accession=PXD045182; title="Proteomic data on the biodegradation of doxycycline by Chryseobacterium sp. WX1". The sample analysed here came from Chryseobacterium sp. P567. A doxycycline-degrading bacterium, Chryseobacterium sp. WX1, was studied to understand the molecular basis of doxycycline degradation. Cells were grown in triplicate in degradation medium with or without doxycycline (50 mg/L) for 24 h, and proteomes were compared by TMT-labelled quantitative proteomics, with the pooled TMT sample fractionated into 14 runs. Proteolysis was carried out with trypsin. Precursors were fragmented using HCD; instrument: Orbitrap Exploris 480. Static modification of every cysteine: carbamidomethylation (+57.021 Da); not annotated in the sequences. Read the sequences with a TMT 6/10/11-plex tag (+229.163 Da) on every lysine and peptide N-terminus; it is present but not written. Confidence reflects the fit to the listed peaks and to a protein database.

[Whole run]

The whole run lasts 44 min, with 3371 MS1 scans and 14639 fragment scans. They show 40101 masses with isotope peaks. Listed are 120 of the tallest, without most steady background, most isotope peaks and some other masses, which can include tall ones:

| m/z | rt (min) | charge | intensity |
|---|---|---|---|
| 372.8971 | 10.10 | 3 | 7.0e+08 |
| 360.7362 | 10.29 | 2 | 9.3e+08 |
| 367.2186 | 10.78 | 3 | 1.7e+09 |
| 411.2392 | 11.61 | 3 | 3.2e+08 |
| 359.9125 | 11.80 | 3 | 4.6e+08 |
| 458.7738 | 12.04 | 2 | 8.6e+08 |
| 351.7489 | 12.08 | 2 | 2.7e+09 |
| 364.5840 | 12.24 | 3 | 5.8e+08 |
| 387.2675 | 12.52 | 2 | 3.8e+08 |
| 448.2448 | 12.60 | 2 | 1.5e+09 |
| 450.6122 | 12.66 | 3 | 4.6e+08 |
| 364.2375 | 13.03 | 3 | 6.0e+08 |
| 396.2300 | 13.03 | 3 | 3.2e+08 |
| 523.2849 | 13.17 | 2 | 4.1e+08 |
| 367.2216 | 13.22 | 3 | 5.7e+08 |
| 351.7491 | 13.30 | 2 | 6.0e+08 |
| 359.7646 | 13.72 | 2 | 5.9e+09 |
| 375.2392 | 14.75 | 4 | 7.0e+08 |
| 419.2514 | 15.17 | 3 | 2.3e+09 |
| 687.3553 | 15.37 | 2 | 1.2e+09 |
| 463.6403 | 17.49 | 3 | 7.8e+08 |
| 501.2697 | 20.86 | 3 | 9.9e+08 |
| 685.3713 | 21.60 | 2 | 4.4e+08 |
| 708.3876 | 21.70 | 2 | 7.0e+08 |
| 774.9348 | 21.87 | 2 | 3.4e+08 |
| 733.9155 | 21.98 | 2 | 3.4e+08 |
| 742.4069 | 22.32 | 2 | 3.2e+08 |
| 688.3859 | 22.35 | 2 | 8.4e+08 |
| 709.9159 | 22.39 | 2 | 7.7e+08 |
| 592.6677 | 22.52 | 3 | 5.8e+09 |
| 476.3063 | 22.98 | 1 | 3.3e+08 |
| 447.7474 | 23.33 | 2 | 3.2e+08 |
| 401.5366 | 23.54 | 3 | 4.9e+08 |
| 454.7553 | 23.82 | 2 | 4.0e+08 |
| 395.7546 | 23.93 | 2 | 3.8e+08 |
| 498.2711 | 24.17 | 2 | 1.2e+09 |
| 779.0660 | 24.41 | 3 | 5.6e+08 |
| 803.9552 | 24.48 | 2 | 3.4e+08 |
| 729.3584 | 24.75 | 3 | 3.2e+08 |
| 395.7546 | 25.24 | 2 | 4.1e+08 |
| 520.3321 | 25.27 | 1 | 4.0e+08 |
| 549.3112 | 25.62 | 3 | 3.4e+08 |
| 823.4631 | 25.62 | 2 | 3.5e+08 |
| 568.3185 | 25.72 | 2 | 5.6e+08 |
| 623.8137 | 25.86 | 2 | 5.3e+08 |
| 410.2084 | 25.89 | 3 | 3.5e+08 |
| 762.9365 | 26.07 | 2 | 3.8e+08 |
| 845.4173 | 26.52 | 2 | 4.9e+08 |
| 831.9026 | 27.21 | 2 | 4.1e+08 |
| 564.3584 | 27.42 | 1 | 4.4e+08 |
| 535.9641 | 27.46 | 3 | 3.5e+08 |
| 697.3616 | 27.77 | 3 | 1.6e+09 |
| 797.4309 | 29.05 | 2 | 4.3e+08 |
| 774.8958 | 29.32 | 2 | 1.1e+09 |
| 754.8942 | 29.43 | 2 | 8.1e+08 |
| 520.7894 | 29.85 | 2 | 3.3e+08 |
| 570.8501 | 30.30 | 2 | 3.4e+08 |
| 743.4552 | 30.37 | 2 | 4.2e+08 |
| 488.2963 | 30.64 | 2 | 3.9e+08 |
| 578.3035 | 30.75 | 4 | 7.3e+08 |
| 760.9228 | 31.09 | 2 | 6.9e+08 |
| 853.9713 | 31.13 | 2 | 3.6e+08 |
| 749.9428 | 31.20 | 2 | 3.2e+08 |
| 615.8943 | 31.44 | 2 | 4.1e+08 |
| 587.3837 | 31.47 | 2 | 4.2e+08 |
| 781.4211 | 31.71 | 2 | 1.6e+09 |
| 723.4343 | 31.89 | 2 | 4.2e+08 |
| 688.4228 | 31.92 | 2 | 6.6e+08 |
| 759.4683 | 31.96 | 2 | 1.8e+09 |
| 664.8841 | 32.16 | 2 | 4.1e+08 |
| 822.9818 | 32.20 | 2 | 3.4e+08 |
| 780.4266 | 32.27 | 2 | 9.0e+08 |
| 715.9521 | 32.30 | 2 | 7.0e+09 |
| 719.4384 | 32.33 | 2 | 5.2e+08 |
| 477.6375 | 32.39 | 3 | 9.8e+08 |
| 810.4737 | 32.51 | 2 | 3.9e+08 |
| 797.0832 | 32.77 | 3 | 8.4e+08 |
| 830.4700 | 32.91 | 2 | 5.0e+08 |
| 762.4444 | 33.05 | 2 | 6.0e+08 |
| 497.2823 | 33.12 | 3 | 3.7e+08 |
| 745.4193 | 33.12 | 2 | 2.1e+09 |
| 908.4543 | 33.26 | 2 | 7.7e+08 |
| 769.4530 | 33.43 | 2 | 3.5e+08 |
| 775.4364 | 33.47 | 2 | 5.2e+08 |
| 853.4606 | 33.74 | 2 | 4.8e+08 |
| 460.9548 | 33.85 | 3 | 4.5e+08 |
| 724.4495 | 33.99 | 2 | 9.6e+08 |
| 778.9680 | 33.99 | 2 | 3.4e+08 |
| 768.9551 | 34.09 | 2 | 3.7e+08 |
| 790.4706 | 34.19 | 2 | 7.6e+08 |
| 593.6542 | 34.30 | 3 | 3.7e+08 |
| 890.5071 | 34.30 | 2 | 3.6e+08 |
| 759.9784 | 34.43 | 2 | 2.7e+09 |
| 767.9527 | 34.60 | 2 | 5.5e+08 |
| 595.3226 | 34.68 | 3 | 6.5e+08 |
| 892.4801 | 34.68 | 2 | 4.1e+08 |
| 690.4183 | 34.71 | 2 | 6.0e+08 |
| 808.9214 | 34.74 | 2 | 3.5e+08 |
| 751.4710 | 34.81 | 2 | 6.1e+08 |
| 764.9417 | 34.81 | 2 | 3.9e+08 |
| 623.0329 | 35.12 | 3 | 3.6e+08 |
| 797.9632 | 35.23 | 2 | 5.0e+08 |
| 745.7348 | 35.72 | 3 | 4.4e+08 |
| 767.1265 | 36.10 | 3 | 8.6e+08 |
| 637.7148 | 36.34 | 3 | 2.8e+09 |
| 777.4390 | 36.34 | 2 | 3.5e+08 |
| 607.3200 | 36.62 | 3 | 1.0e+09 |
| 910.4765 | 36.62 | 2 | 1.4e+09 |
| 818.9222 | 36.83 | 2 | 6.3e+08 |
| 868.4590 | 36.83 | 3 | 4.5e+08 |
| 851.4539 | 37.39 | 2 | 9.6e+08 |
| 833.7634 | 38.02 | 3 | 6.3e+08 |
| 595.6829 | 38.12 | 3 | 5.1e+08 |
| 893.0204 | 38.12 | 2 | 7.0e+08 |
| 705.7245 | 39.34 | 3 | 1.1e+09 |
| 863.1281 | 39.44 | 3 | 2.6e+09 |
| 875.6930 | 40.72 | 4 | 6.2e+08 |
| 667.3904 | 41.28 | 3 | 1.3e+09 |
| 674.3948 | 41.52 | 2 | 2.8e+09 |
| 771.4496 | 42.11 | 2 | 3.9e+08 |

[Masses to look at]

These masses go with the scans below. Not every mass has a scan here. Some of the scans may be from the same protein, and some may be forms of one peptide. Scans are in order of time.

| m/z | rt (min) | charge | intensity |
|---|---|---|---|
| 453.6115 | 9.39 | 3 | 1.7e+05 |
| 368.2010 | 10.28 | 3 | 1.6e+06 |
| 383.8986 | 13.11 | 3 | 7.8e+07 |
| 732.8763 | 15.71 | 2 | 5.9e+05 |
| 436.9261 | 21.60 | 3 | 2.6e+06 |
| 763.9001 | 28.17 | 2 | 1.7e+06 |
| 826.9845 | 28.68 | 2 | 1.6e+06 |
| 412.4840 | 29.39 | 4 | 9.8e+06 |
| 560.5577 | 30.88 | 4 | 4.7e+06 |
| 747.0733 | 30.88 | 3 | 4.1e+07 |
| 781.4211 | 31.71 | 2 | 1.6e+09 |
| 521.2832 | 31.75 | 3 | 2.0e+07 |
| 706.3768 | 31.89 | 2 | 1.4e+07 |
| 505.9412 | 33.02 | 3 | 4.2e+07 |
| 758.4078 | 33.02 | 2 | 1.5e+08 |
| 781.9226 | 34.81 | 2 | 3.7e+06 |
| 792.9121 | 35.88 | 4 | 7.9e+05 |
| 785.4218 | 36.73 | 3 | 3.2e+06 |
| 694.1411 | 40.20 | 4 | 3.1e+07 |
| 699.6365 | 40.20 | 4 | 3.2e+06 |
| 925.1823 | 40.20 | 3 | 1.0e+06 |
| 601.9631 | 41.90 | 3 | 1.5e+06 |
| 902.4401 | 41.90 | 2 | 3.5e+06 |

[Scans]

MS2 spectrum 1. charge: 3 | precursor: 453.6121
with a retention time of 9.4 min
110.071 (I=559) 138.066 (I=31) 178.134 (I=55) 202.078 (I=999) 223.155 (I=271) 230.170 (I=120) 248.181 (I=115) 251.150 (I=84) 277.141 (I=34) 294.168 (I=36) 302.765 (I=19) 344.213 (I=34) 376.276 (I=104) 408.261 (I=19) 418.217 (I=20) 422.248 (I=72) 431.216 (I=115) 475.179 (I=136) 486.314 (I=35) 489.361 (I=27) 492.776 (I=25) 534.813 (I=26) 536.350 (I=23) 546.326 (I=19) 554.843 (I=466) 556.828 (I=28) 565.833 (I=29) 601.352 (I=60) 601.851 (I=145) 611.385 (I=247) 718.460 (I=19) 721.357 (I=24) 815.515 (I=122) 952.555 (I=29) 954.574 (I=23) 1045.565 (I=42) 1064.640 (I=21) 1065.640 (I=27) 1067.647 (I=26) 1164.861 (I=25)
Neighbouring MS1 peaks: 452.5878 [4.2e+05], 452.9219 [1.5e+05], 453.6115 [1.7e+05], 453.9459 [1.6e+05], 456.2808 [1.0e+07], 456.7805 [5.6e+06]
Proposed peptides: unidentified

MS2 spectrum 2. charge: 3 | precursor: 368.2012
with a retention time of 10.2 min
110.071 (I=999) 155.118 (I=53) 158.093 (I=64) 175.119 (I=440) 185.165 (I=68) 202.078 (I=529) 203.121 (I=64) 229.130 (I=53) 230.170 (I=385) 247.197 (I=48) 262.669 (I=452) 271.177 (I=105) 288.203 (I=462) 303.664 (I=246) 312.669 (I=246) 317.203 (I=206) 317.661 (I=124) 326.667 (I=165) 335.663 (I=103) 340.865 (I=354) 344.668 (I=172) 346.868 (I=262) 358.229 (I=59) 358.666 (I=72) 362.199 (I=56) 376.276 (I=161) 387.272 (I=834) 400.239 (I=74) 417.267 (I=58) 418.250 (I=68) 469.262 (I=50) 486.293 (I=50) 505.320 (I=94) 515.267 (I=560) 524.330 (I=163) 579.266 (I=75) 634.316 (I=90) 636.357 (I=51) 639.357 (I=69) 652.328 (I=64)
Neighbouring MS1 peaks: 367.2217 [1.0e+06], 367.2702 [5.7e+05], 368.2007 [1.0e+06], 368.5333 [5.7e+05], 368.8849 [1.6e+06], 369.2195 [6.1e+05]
Proposed peptides:
1. SM[+15.9949]N[+0.9840]HVLR, 99%
Identified fragments: 175.119 -> y1, 288.203 -> y2, 387.272 -> y3, 524.330 -> y4, 262.669 -> y4^2, 639.357 -> y5, 317.203 -> b1, 579.266 -> b3, 358.666 -> b4^2, 158.093 -> y1-17, 271.177 -> y2-17, 400.239 -> b2-64, 515.267 -> b3-64, 652.328 -> b4-64, 346.868 -> precursor-64^3, 362.199 -> precursor-18^3, 110.071 -> imm H, 230.170 -> cleaved tag

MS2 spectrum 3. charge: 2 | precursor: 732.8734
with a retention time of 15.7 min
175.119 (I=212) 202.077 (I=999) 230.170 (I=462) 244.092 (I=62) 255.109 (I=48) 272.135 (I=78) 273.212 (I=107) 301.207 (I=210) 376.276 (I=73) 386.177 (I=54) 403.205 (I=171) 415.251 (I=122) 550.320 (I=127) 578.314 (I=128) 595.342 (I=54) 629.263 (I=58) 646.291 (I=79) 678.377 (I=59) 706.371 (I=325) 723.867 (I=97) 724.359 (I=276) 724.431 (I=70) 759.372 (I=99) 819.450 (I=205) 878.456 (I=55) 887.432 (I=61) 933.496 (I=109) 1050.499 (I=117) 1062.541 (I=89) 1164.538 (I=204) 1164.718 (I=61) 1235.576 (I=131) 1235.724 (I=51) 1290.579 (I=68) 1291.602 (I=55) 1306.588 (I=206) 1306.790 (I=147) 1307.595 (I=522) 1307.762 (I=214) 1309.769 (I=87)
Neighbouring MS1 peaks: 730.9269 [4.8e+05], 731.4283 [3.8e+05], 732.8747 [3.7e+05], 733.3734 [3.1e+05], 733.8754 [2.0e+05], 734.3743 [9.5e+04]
Proposed peptides:
1. ANYQLNENNR, 50%
2. ANYQINENNR, 50%
I/L variants: identical fragment masses.
Identified fragments (best match): 175.119 -> y1, 403.205 -> y3, 646.291 -> y5, 759.372 -> y6, 887.432 -> y7, 1050.499 -> y8, 1164.538 -> y9, 301.207 -> b1, 415.251 -> b2, 578.314 -> b3, 706.371 -> b4, 819.450 -> b5, 933.496 -> b6, 1062.541 -> b7, 272.135 -> y2-17, 386.177 -> y3-17, 629.263 -> y5-17, 273.212 -> a1, 550.320 -> a3, 678.377 -> a4, 723.867 -> precursor-18^2, 724.359 -> precursor-17^2, 244.092 -> internal-NE, 230.170 -> cleaved tag

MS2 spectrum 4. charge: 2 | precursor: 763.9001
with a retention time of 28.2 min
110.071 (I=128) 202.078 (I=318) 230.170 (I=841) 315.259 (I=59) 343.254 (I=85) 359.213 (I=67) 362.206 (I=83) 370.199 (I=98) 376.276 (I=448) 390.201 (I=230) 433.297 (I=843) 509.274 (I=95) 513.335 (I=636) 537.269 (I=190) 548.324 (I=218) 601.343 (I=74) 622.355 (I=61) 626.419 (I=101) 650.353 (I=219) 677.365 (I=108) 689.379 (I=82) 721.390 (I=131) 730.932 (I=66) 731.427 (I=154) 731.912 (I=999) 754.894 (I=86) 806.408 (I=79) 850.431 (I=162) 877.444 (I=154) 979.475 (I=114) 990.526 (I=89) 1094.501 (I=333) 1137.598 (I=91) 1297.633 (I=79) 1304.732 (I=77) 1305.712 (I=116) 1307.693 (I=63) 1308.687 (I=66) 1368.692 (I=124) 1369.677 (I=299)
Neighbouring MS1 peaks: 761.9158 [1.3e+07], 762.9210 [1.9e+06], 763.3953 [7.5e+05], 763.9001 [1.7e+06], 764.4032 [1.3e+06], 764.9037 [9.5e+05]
Proposed peptides:
1. CFLAEEN[+0.9840]GK, 99%
Identified fragments: 376.276 -> y1, 433.297 -> y2, 548.324 -> y3, 677.365 -> y4, 806.408 -> y5, 877.444 -> y6, 990.526 -> y7, 1137.598 -> y8, 390.201 -> b1, 537.269 -> b2, 650.353 -> b3, 721.390 -> b4, 850.431 -> b5, 979.475 -> b6, 1094.501 -> b7, 362.206 -> a1, 509.274 -> a2, 622.355 -> a3, 754.894 -> precursor-18^2, 230.170 -> cleaved tag

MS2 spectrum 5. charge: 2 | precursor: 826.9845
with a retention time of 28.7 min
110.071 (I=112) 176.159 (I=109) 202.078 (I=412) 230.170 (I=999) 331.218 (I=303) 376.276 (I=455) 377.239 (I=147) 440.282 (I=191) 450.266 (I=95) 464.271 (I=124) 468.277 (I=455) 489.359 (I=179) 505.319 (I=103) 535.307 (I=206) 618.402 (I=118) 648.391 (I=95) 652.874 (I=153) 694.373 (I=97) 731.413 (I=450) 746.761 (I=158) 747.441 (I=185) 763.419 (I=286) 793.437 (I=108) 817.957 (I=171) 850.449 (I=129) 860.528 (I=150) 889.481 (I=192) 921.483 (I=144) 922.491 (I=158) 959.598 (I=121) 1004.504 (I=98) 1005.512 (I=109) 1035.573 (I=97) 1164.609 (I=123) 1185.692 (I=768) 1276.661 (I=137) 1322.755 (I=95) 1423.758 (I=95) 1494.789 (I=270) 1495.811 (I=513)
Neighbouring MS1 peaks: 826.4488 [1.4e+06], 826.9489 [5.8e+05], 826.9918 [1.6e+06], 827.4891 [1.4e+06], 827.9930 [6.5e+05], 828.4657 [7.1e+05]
Proposed peptides:
1. THPEVLEELK, 99%
Identified fragments: 376.276 -> y1, 489.359 -> y2, 618.402 -> y3, 747.441 -> y4, 860.528 -> y5, 959.598 -> y6, 1185.692 -> y8, 1322.755 -> y9, 331.218 -> b1, 468.277 -> b2, 694.373 -> b4, 793.437 -> b5, 1035.573 -> b7, 1164.609 -> b8, 652.874 -> y9-18^2, 450.266 -> b2-18, 440.282 -> a2, 110.071 -> imm H, 230.170 -> cleaved tag

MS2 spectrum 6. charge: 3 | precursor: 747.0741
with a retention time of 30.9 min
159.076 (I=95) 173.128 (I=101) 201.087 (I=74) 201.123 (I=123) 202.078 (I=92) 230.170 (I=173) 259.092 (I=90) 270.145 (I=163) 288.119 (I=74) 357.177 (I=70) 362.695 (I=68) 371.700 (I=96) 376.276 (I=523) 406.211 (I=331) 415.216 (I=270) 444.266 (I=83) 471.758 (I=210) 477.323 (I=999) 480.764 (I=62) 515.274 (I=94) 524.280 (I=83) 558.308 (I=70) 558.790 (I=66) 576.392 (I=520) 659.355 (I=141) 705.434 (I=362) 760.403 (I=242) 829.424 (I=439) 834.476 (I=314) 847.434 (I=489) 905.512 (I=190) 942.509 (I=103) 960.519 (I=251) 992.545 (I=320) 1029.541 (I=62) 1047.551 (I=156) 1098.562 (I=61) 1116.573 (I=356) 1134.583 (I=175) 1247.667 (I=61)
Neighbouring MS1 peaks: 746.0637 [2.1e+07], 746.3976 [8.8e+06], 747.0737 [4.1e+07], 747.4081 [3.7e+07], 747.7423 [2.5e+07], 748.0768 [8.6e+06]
Proposed peptides:
1. VDNTTSISSISAEEVTK, 99%
Identified fragments: 376.276 -> y1, 477.323 -> y2, 576.392 -> y3, 705.434 -> y4, 834.476 -> y5, 905.512 -> y6, 992.545 -> y7, 444.266 -> b2, 558.308 -> b3, 659.355 -> b4, 760.403 -> b5, 847.434 -> b6, 960.519 -> b7, 1047.551 -> b8, 1134.583 -> b9, 1247.667 -> b10, 829.424 -> b6-18, 942.509 -> b7-18, 1029.541 -> b8-18, 1116.573 -> b9-18, 159.076 -> internal-SA, 173.128 -> internal-SI-28, 201.087 -> internal-AE, 201.123 -> internal-SI, 259.092 -> internal-EE, 288.119 -> internal-SAE, 230.170 -> cleaved tag

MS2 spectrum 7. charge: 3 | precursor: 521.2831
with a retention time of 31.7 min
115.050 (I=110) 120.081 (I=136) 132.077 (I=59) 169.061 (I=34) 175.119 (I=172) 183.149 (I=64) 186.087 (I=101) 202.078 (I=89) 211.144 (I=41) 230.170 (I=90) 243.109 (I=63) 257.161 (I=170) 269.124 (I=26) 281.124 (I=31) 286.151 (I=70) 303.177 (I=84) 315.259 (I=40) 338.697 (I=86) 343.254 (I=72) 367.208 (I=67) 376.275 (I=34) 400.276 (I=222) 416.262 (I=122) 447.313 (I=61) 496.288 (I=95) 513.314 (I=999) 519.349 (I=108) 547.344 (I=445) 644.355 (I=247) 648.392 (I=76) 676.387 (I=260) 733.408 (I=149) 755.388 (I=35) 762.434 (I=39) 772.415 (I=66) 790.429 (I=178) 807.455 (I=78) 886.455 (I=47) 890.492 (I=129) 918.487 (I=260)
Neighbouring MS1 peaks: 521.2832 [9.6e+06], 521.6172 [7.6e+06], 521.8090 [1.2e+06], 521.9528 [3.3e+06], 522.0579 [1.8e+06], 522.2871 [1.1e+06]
Proposed peptides:
1. IGFEGGQMPLQR, 99%
Identified fragments: 175.119 -> y1, 303.177 -> y2, 416.262 -> y3, 513.314 -> y4, 257.161 -> y4^2, 644.355 -> y5, 772.415 -> y6, 886.455 -> y8, 343.254 -> b1, 400.276 -> b2, 547.344 -> b3, 676.387 -> b4, 733.408 -> b5, 790.429 -> b6, 918.487 -> b7, 286.151 -> y2-17, 496.288 -> y4-17, 755.388 -> y6-17, 315.259 -> a1, 519.349 -> a3, 648.392 -> a4, 762.434 -> a6, 890.492 -> a7, 115.050 -> internal-GG, 183.149 -> internal-PL-28, 186.087 -> internal-GQ, 211.144 -> internal-PL, 243.109 -> internal-GGQ, 120.081 -> imm F, 230.170 -> cleaved tag

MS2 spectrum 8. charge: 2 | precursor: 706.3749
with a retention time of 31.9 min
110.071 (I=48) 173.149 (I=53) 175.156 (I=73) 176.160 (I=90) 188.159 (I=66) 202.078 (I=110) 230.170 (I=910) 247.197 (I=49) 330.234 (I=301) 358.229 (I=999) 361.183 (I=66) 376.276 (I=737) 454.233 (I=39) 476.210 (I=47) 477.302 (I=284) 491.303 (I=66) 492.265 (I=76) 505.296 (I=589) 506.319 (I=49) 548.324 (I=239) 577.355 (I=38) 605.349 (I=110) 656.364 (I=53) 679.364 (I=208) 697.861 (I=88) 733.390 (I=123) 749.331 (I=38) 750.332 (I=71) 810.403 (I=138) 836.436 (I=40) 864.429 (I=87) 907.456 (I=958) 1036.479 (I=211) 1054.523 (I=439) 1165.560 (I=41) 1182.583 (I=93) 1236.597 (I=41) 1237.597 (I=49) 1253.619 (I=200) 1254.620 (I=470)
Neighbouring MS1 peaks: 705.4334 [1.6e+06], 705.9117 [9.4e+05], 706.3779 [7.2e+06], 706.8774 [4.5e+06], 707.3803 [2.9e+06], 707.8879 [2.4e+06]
Proposed peptides:
1. QFPMMGDK, 99%
Identified fragments: 376.276 -> y1, 491.303 -> y2, 548.324 -> y3, 679.364 -> y4, 810.403 -> y5, 907.456 -> y6, 454.233 -> y6^2, 1054.523 -> y7, 358.229 -> b1, 505.296 -> b2, 733.390 -> b4, 864.429 -> b5, 1036.479 -> b7, 330.234 -> a1, 477.302 -> a2, 836.436 -> a5, 697.861 -> precursor-17^2, 230.170 -> cleaved tag

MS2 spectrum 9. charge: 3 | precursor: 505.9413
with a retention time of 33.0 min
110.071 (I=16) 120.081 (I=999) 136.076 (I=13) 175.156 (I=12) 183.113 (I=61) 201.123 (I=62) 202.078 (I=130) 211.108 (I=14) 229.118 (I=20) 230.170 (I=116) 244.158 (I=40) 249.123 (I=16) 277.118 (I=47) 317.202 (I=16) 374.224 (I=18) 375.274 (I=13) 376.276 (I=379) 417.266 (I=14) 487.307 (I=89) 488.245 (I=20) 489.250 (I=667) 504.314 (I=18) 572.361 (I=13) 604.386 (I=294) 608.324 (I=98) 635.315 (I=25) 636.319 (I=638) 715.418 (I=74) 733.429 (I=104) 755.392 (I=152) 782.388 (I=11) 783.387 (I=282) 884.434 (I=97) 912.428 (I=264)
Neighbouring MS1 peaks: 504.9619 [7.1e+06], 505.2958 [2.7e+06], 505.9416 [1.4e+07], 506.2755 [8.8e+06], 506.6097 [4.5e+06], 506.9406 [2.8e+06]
Proposed peptides:
1. SGDFFEVEK, 99%
Identified fragments: 376.276 -> y1, 604.386 -> y3, 733.429 -> y4, 317.202 -> b1, 374.224 -> b2, 489.250 -> b3, 636.319 -> b4, 783.387 -> b5, 912.428 -> b6, 487.307 -> y2-18, 244.158 -> y2-18^2, 715.418 -> y4-18, 608.324 -> a4, 755.392 -> a5, 884.434 -> a6, 201.123 -> internal-EV-28, 211.108 -> internal-EV-18, 229.118 -> internal-EV, 249.123 -> internal-FE-28, 277.118 -> internal-FE, 120.081 -> imm F, 230.170 -> cleaved tag

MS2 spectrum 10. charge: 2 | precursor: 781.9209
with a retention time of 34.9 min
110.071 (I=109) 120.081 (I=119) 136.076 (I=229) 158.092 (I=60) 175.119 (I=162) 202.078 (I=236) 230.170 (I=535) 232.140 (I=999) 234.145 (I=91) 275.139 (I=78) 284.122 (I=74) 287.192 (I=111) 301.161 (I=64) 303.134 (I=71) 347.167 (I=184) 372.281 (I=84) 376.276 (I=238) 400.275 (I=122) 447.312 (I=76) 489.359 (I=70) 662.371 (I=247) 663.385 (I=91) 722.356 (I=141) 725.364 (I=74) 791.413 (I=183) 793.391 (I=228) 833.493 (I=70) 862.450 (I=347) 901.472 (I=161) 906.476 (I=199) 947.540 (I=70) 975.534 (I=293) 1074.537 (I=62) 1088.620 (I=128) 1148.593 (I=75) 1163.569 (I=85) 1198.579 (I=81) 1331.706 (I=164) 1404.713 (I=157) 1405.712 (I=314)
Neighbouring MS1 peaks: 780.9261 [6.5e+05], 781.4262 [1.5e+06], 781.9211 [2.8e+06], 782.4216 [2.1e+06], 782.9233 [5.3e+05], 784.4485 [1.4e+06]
Proposed peptides:
1. IGFEGGQMPLQR selected as M+1, 50%
Identified fragments: 175.119 -> y1, 400.275 -> b2, 158.092 -> y1-17, 901.472 -> b7-17, 372.281 -> a2, 120.081 -> imm F, 230.170 -> cleaved tag

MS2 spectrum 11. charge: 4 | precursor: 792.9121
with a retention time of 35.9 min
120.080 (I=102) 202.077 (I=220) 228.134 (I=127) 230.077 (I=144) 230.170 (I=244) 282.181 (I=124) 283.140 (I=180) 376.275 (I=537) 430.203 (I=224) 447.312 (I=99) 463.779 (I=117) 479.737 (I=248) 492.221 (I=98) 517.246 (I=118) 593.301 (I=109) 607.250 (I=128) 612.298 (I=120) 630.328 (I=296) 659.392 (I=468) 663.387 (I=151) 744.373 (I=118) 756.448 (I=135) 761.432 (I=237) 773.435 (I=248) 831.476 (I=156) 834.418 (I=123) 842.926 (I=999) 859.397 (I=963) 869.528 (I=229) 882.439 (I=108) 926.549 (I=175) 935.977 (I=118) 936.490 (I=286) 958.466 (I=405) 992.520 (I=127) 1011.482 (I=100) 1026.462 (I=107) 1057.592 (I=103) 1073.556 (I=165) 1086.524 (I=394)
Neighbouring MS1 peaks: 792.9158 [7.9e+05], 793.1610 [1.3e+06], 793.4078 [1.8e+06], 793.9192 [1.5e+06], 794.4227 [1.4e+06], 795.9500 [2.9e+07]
Proposed peptides:
1. DN[+0.9840]GINDVQVISVPGQLTDHYNPADK, 95%
Identified fragments: 376.275 -> y1, 659.392 -> y4, 773.435 -> y5, 936.490 -> y6, 1073.556 -> y7, 842.926 -> y13^2, 935.977 -> y15^2, 992.520 -> y16^2, 517.246 -> b3, 630.328 -> b4, 744.373 -> b5, 859.397 -> b6, 958.466 -> b7, 1086.524 -> b8, 834.418 -> y13-17^2, 228.134 -> internal-IN, 230.077 -> internal-ND, 283.140 -> internal-PGQ, 612.298 -> internal-PGQLTD, 230.170 -> cleaved tag

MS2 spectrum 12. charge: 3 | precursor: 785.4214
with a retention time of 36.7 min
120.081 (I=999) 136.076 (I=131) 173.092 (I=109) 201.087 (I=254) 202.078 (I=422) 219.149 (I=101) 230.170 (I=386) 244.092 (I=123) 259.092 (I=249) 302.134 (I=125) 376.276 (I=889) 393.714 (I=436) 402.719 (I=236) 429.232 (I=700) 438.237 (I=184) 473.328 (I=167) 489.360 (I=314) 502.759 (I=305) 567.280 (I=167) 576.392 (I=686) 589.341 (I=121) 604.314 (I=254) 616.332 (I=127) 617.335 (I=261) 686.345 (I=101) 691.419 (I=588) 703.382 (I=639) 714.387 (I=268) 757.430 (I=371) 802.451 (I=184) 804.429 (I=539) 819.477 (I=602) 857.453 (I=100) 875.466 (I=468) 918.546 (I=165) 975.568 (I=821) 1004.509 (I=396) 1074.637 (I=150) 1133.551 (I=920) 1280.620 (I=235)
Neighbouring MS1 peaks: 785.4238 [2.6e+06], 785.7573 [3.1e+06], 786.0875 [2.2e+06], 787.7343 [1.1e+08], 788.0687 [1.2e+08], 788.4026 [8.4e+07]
Proposed peptides:
1. DTGTVTAEEFVGVQDSLK, 99%
Identified fragments: 376.276 -> y1, 489.360 -> y2, 576.392 -> y3, 691.419 -> y4, 819.477 -> y5, 918.546 -> y6, 975.568 -> y7, 1074.637 -> y8, 604.314 -> b4, 703.382 -> b5, 804.429 -> b6, 875.466 -> b7, 1004.509 -> b8, 1133.551 -> b9, 1280.620 -> b10, 802.451 -> y5-17, 857.453 -> b7-18, 173.092 -> internal-TA, 201.087 -> internal-AE, 244.092 -> internal-QD, 259.092 -> internal-EE, 302.134 -> internal-TAE, 120.081 -> imm F, 230.170 -> cleaved tag

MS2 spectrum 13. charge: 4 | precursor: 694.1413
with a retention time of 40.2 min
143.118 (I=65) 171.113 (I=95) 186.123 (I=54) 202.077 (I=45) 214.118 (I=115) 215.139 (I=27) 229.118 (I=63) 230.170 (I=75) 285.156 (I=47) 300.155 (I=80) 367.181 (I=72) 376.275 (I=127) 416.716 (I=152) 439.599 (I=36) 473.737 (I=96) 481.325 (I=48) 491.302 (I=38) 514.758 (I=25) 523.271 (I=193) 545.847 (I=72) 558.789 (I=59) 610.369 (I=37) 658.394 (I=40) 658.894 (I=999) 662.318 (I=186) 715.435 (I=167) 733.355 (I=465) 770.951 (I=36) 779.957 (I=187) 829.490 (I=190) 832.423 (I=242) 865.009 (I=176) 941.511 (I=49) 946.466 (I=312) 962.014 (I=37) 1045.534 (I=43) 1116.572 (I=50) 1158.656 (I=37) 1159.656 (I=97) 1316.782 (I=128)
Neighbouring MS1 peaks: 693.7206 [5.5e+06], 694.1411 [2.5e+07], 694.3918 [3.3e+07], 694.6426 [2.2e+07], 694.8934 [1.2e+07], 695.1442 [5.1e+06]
Proposed peptides:
1. DTSEAVNVAVEIPEELKDK, 99%
Identified fragments: 376.275 -> y1, 491.302 -> y2, 481.325 -> y4^2, 545.847 -> y5^2, 610.369 -> y6^2, 1316.782 -> y7, 658.894 -> y7^2, 439.599 -> y7^3, 715.435 -> y8^2, 779.957 -> y9^2, 829.490 -> y10^2, 865.009 -> y11^2, 662.318 -> b4, 733.355 -> b5, 832.423 -> b6, 946.466 -> b7, 1045.534 -> b8, 1116.572 -> b9, 770.951 -> y9-18^2, 143.118 -> internal-AV-28, 171.113 -> internal-AV, 186.123 -> internal-VN-28, 214.118 -> internal-VN, 229.118 -> internal-VE, 285.156 -> internal-AVN, 300.155 -> internal-EAV, 941.511 -> internal-PEELKD, 230.170 -> cleaved tag

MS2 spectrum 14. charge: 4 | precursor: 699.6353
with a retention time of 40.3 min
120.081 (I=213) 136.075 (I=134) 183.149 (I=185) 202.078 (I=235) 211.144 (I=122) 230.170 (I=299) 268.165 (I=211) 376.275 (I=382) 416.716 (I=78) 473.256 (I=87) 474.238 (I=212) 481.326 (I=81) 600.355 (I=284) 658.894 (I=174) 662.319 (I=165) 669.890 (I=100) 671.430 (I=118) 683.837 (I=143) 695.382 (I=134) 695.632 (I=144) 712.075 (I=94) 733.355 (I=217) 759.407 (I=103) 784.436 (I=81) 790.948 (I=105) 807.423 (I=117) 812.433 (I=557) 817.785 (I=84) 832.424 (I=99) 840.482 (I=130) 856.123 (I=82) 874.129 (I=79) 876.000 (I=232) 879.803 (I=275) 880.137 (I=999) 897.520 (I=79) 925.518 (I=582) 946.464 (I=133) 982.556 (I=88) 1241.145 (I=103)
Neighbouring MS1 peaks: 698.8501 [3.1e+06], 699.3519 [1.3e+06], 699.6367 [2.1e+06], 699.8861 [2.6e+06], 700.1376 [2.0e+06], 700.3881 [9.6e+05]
Compared with scan 13, the neutral mass is about 21.98 Da heavier. Recurring here: that scan's b4, b5, b6, b7, y1, y4^2 and y7^2. Shifted by that mass, divided by the ion's charge: that scan's y9^2 to 790.948, y10^2 to 840.482, y11^2 to 876.000.
Proposed peptides:
1. DTSEAVNVAVEIPEELKDK with a sodium ion in place of a proton (+21.982 Da); the site is not settled, 90%
Identified fragments: 376.275 -> y1, 481.326 -> y4^2, 658.894 -> y7^2, 790.948 -> y9^2, 840.482 -> y10^2, 876.000 -> y11^2, 982.556 -> y13^2, 712.075 -> y15^3, 817.785 -> y18^3, 662.319 -> b4, 733.355 -> b5, 832.424 -> b6, 946.464 -> b7, 695.382 -> precursor-17^4, 230.170 -> cleaved tag, 695.632 -> precursor-17^4 M+1

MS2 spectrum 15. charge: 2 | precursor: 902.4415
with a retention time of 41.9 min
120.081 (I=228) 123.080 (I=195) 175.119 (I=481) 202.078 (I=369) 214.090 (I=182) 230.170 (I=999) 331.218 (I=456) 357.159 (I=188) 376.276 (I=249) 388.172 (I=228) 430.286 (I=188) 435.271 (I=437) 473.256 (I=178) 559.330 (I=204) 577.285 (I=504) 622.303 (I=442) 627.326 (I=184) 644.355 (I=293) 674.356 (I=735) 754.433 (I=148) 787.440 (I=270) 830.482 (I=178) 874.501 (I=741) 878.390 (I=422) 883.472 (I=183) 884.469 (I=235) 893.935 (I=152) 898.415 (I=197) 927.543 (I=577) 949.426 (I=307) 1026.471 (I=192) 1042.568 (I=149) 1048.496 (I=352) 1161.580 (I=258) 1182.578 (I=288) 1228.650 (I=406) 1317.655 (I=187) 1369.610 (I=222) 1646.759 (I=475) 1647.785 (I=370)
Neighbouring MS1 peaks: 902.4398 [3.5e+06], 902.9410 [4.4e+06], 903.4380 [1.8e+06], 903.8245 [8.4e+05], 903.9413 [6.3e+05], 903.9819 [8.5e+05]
Proposed peptides:
1. YNDFEQVEDLFR, 90%
Identified fragments: 175.119 -> y1, 435.271 -> y3, 1182.578 -> y9, 622.303 -> b3, 898.415 -> b5, 1026.471 -> b6, 1369.610 -> b9, 893.935 -> precursor-17^2, 120.081 -> imm F, 230.170 -> cleaved tag

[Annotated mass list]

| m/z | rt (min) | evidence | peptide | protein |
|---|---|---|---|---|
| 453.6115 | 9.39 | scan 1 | unlabelled | - |
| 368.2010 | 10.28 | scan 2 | SM[+15.9949]N[+0.9840]HVLR | 2Fe-2S iron-sulfur cluster binding domain-containing protein (A0A411DSN3) |
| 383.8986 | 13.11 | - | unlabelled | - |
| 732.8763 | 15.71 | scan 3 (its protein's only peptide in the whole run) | ANYQLNENNR (I or L uncertain) | TonB-dependent receptor (A0A411DKP0) (rests on one peptide) |
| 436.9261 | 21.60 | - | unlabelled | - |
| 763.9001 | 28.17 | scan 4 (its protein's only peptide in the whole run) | CFLAEEN[+0.9840]GK | Crp/Fnr family transcriptional regulator (A0A411DTC4) (rests on one peptide) |
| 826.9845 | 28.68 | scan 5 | THPEVLEELK | hemL |
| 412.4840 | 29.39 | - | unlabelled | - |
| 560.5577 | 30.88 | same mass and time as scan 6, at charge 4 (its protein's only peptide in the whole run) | VDNTTSISSISAEEVTK | SusC/RagA family TonB-linked outer membrane protein (A0A411DIJ2) (rests on one peptide) |
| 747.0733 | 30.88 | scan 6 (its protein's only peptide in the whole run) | VDNTTSISSISAEEVTK | SusC/RagA family TonB-linked outer membrane protein (A0A411DIJ2) (rests on one peptide) |
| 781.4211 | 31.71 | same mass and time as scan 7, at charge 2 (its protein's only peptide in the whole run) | IGFEGGQMPLQR | rplO (rests on one peptide) |
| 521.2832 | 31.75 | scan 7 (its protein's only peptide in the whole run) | IGFEGGQMPLQR | rplO (rests on one peptide) |
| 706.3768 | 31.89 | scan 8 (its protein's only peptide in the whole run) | QFPMMGDK | holA (rests on one peptide) |
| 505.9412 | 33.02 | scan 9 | SGDFFEVEK | YceI family protein (A0A411DQ44) |
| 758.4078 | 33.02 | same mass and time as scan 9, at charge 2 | SGDFFEVEK | YceI family protein (A0A411DQ44) |
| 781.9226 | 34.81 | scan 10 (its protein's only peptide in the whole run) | IGFEGGQMPLQR selected as M+1 (uncertain) | rplO, if the peptide is right (rests on one peptide) |
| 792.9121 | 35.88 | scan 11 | DN[+0.9840]GINDVQVISVPGQLTDHYNPADK | Zinc metallopeptidase (A0AAD0YY81) |
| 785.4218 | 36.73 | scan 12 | DTGTVTAEEFVGVQDSLK | Zinc metallopeptidase (A0AAD0YY81) |
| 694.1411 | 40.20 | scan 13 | DTSEAVNVAVEIPEELKDK | 2Fe-2S iron-sulfur cluster binding domain-containing protein (A0A411DSN3) |
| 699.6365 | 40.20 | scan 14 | DTSEAVNVAVEIPEELKDK plus a sodium ion in place of a proton (+21.982 Da), site not determined | 2Fe-2S iron-sulfur cluster binding domain-containing protein (A0A411DSN3) |
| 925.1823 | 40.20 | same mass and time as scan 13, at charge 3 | DTSEAVNVAVEIPEELKDK | 2Fe-2S iron-sulfur cluster binding domain-containing protein (A0A411DSN3) |
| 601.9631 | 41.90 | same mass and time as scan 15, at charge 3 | YNDFEQVEDLFR | hemL |
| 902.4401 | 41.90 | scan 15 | YNDFEQVEDLFR | hemL |

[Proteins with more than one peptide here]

- Scans 2, 13 and 14: 2 peptides of 2Fe-2S iron-sulfur cluster binding domain-containing protein (EU348_20020, A0A411DSN3, Chryseobacterium indologenes). These scans cover residues 15-33 and 153-159 of its 361 residues.
- Scans 5 and 15: 2 peptides of Glutamate-1-semialdehyde 2,1-aminomutase (hemL, A0ABM8K4W0, Chryseobacterium gambrini). These scans cover residues 69-78 and 183-194 of its 427 residues.
- Scans 11 and 12: 2 peptides of Zinc metallopeptidase (EG352_19040, A0AAD0YY81, Chryseobacterium indologenes). These scans cover residues 50-74 and 189-206 of its 236 residues.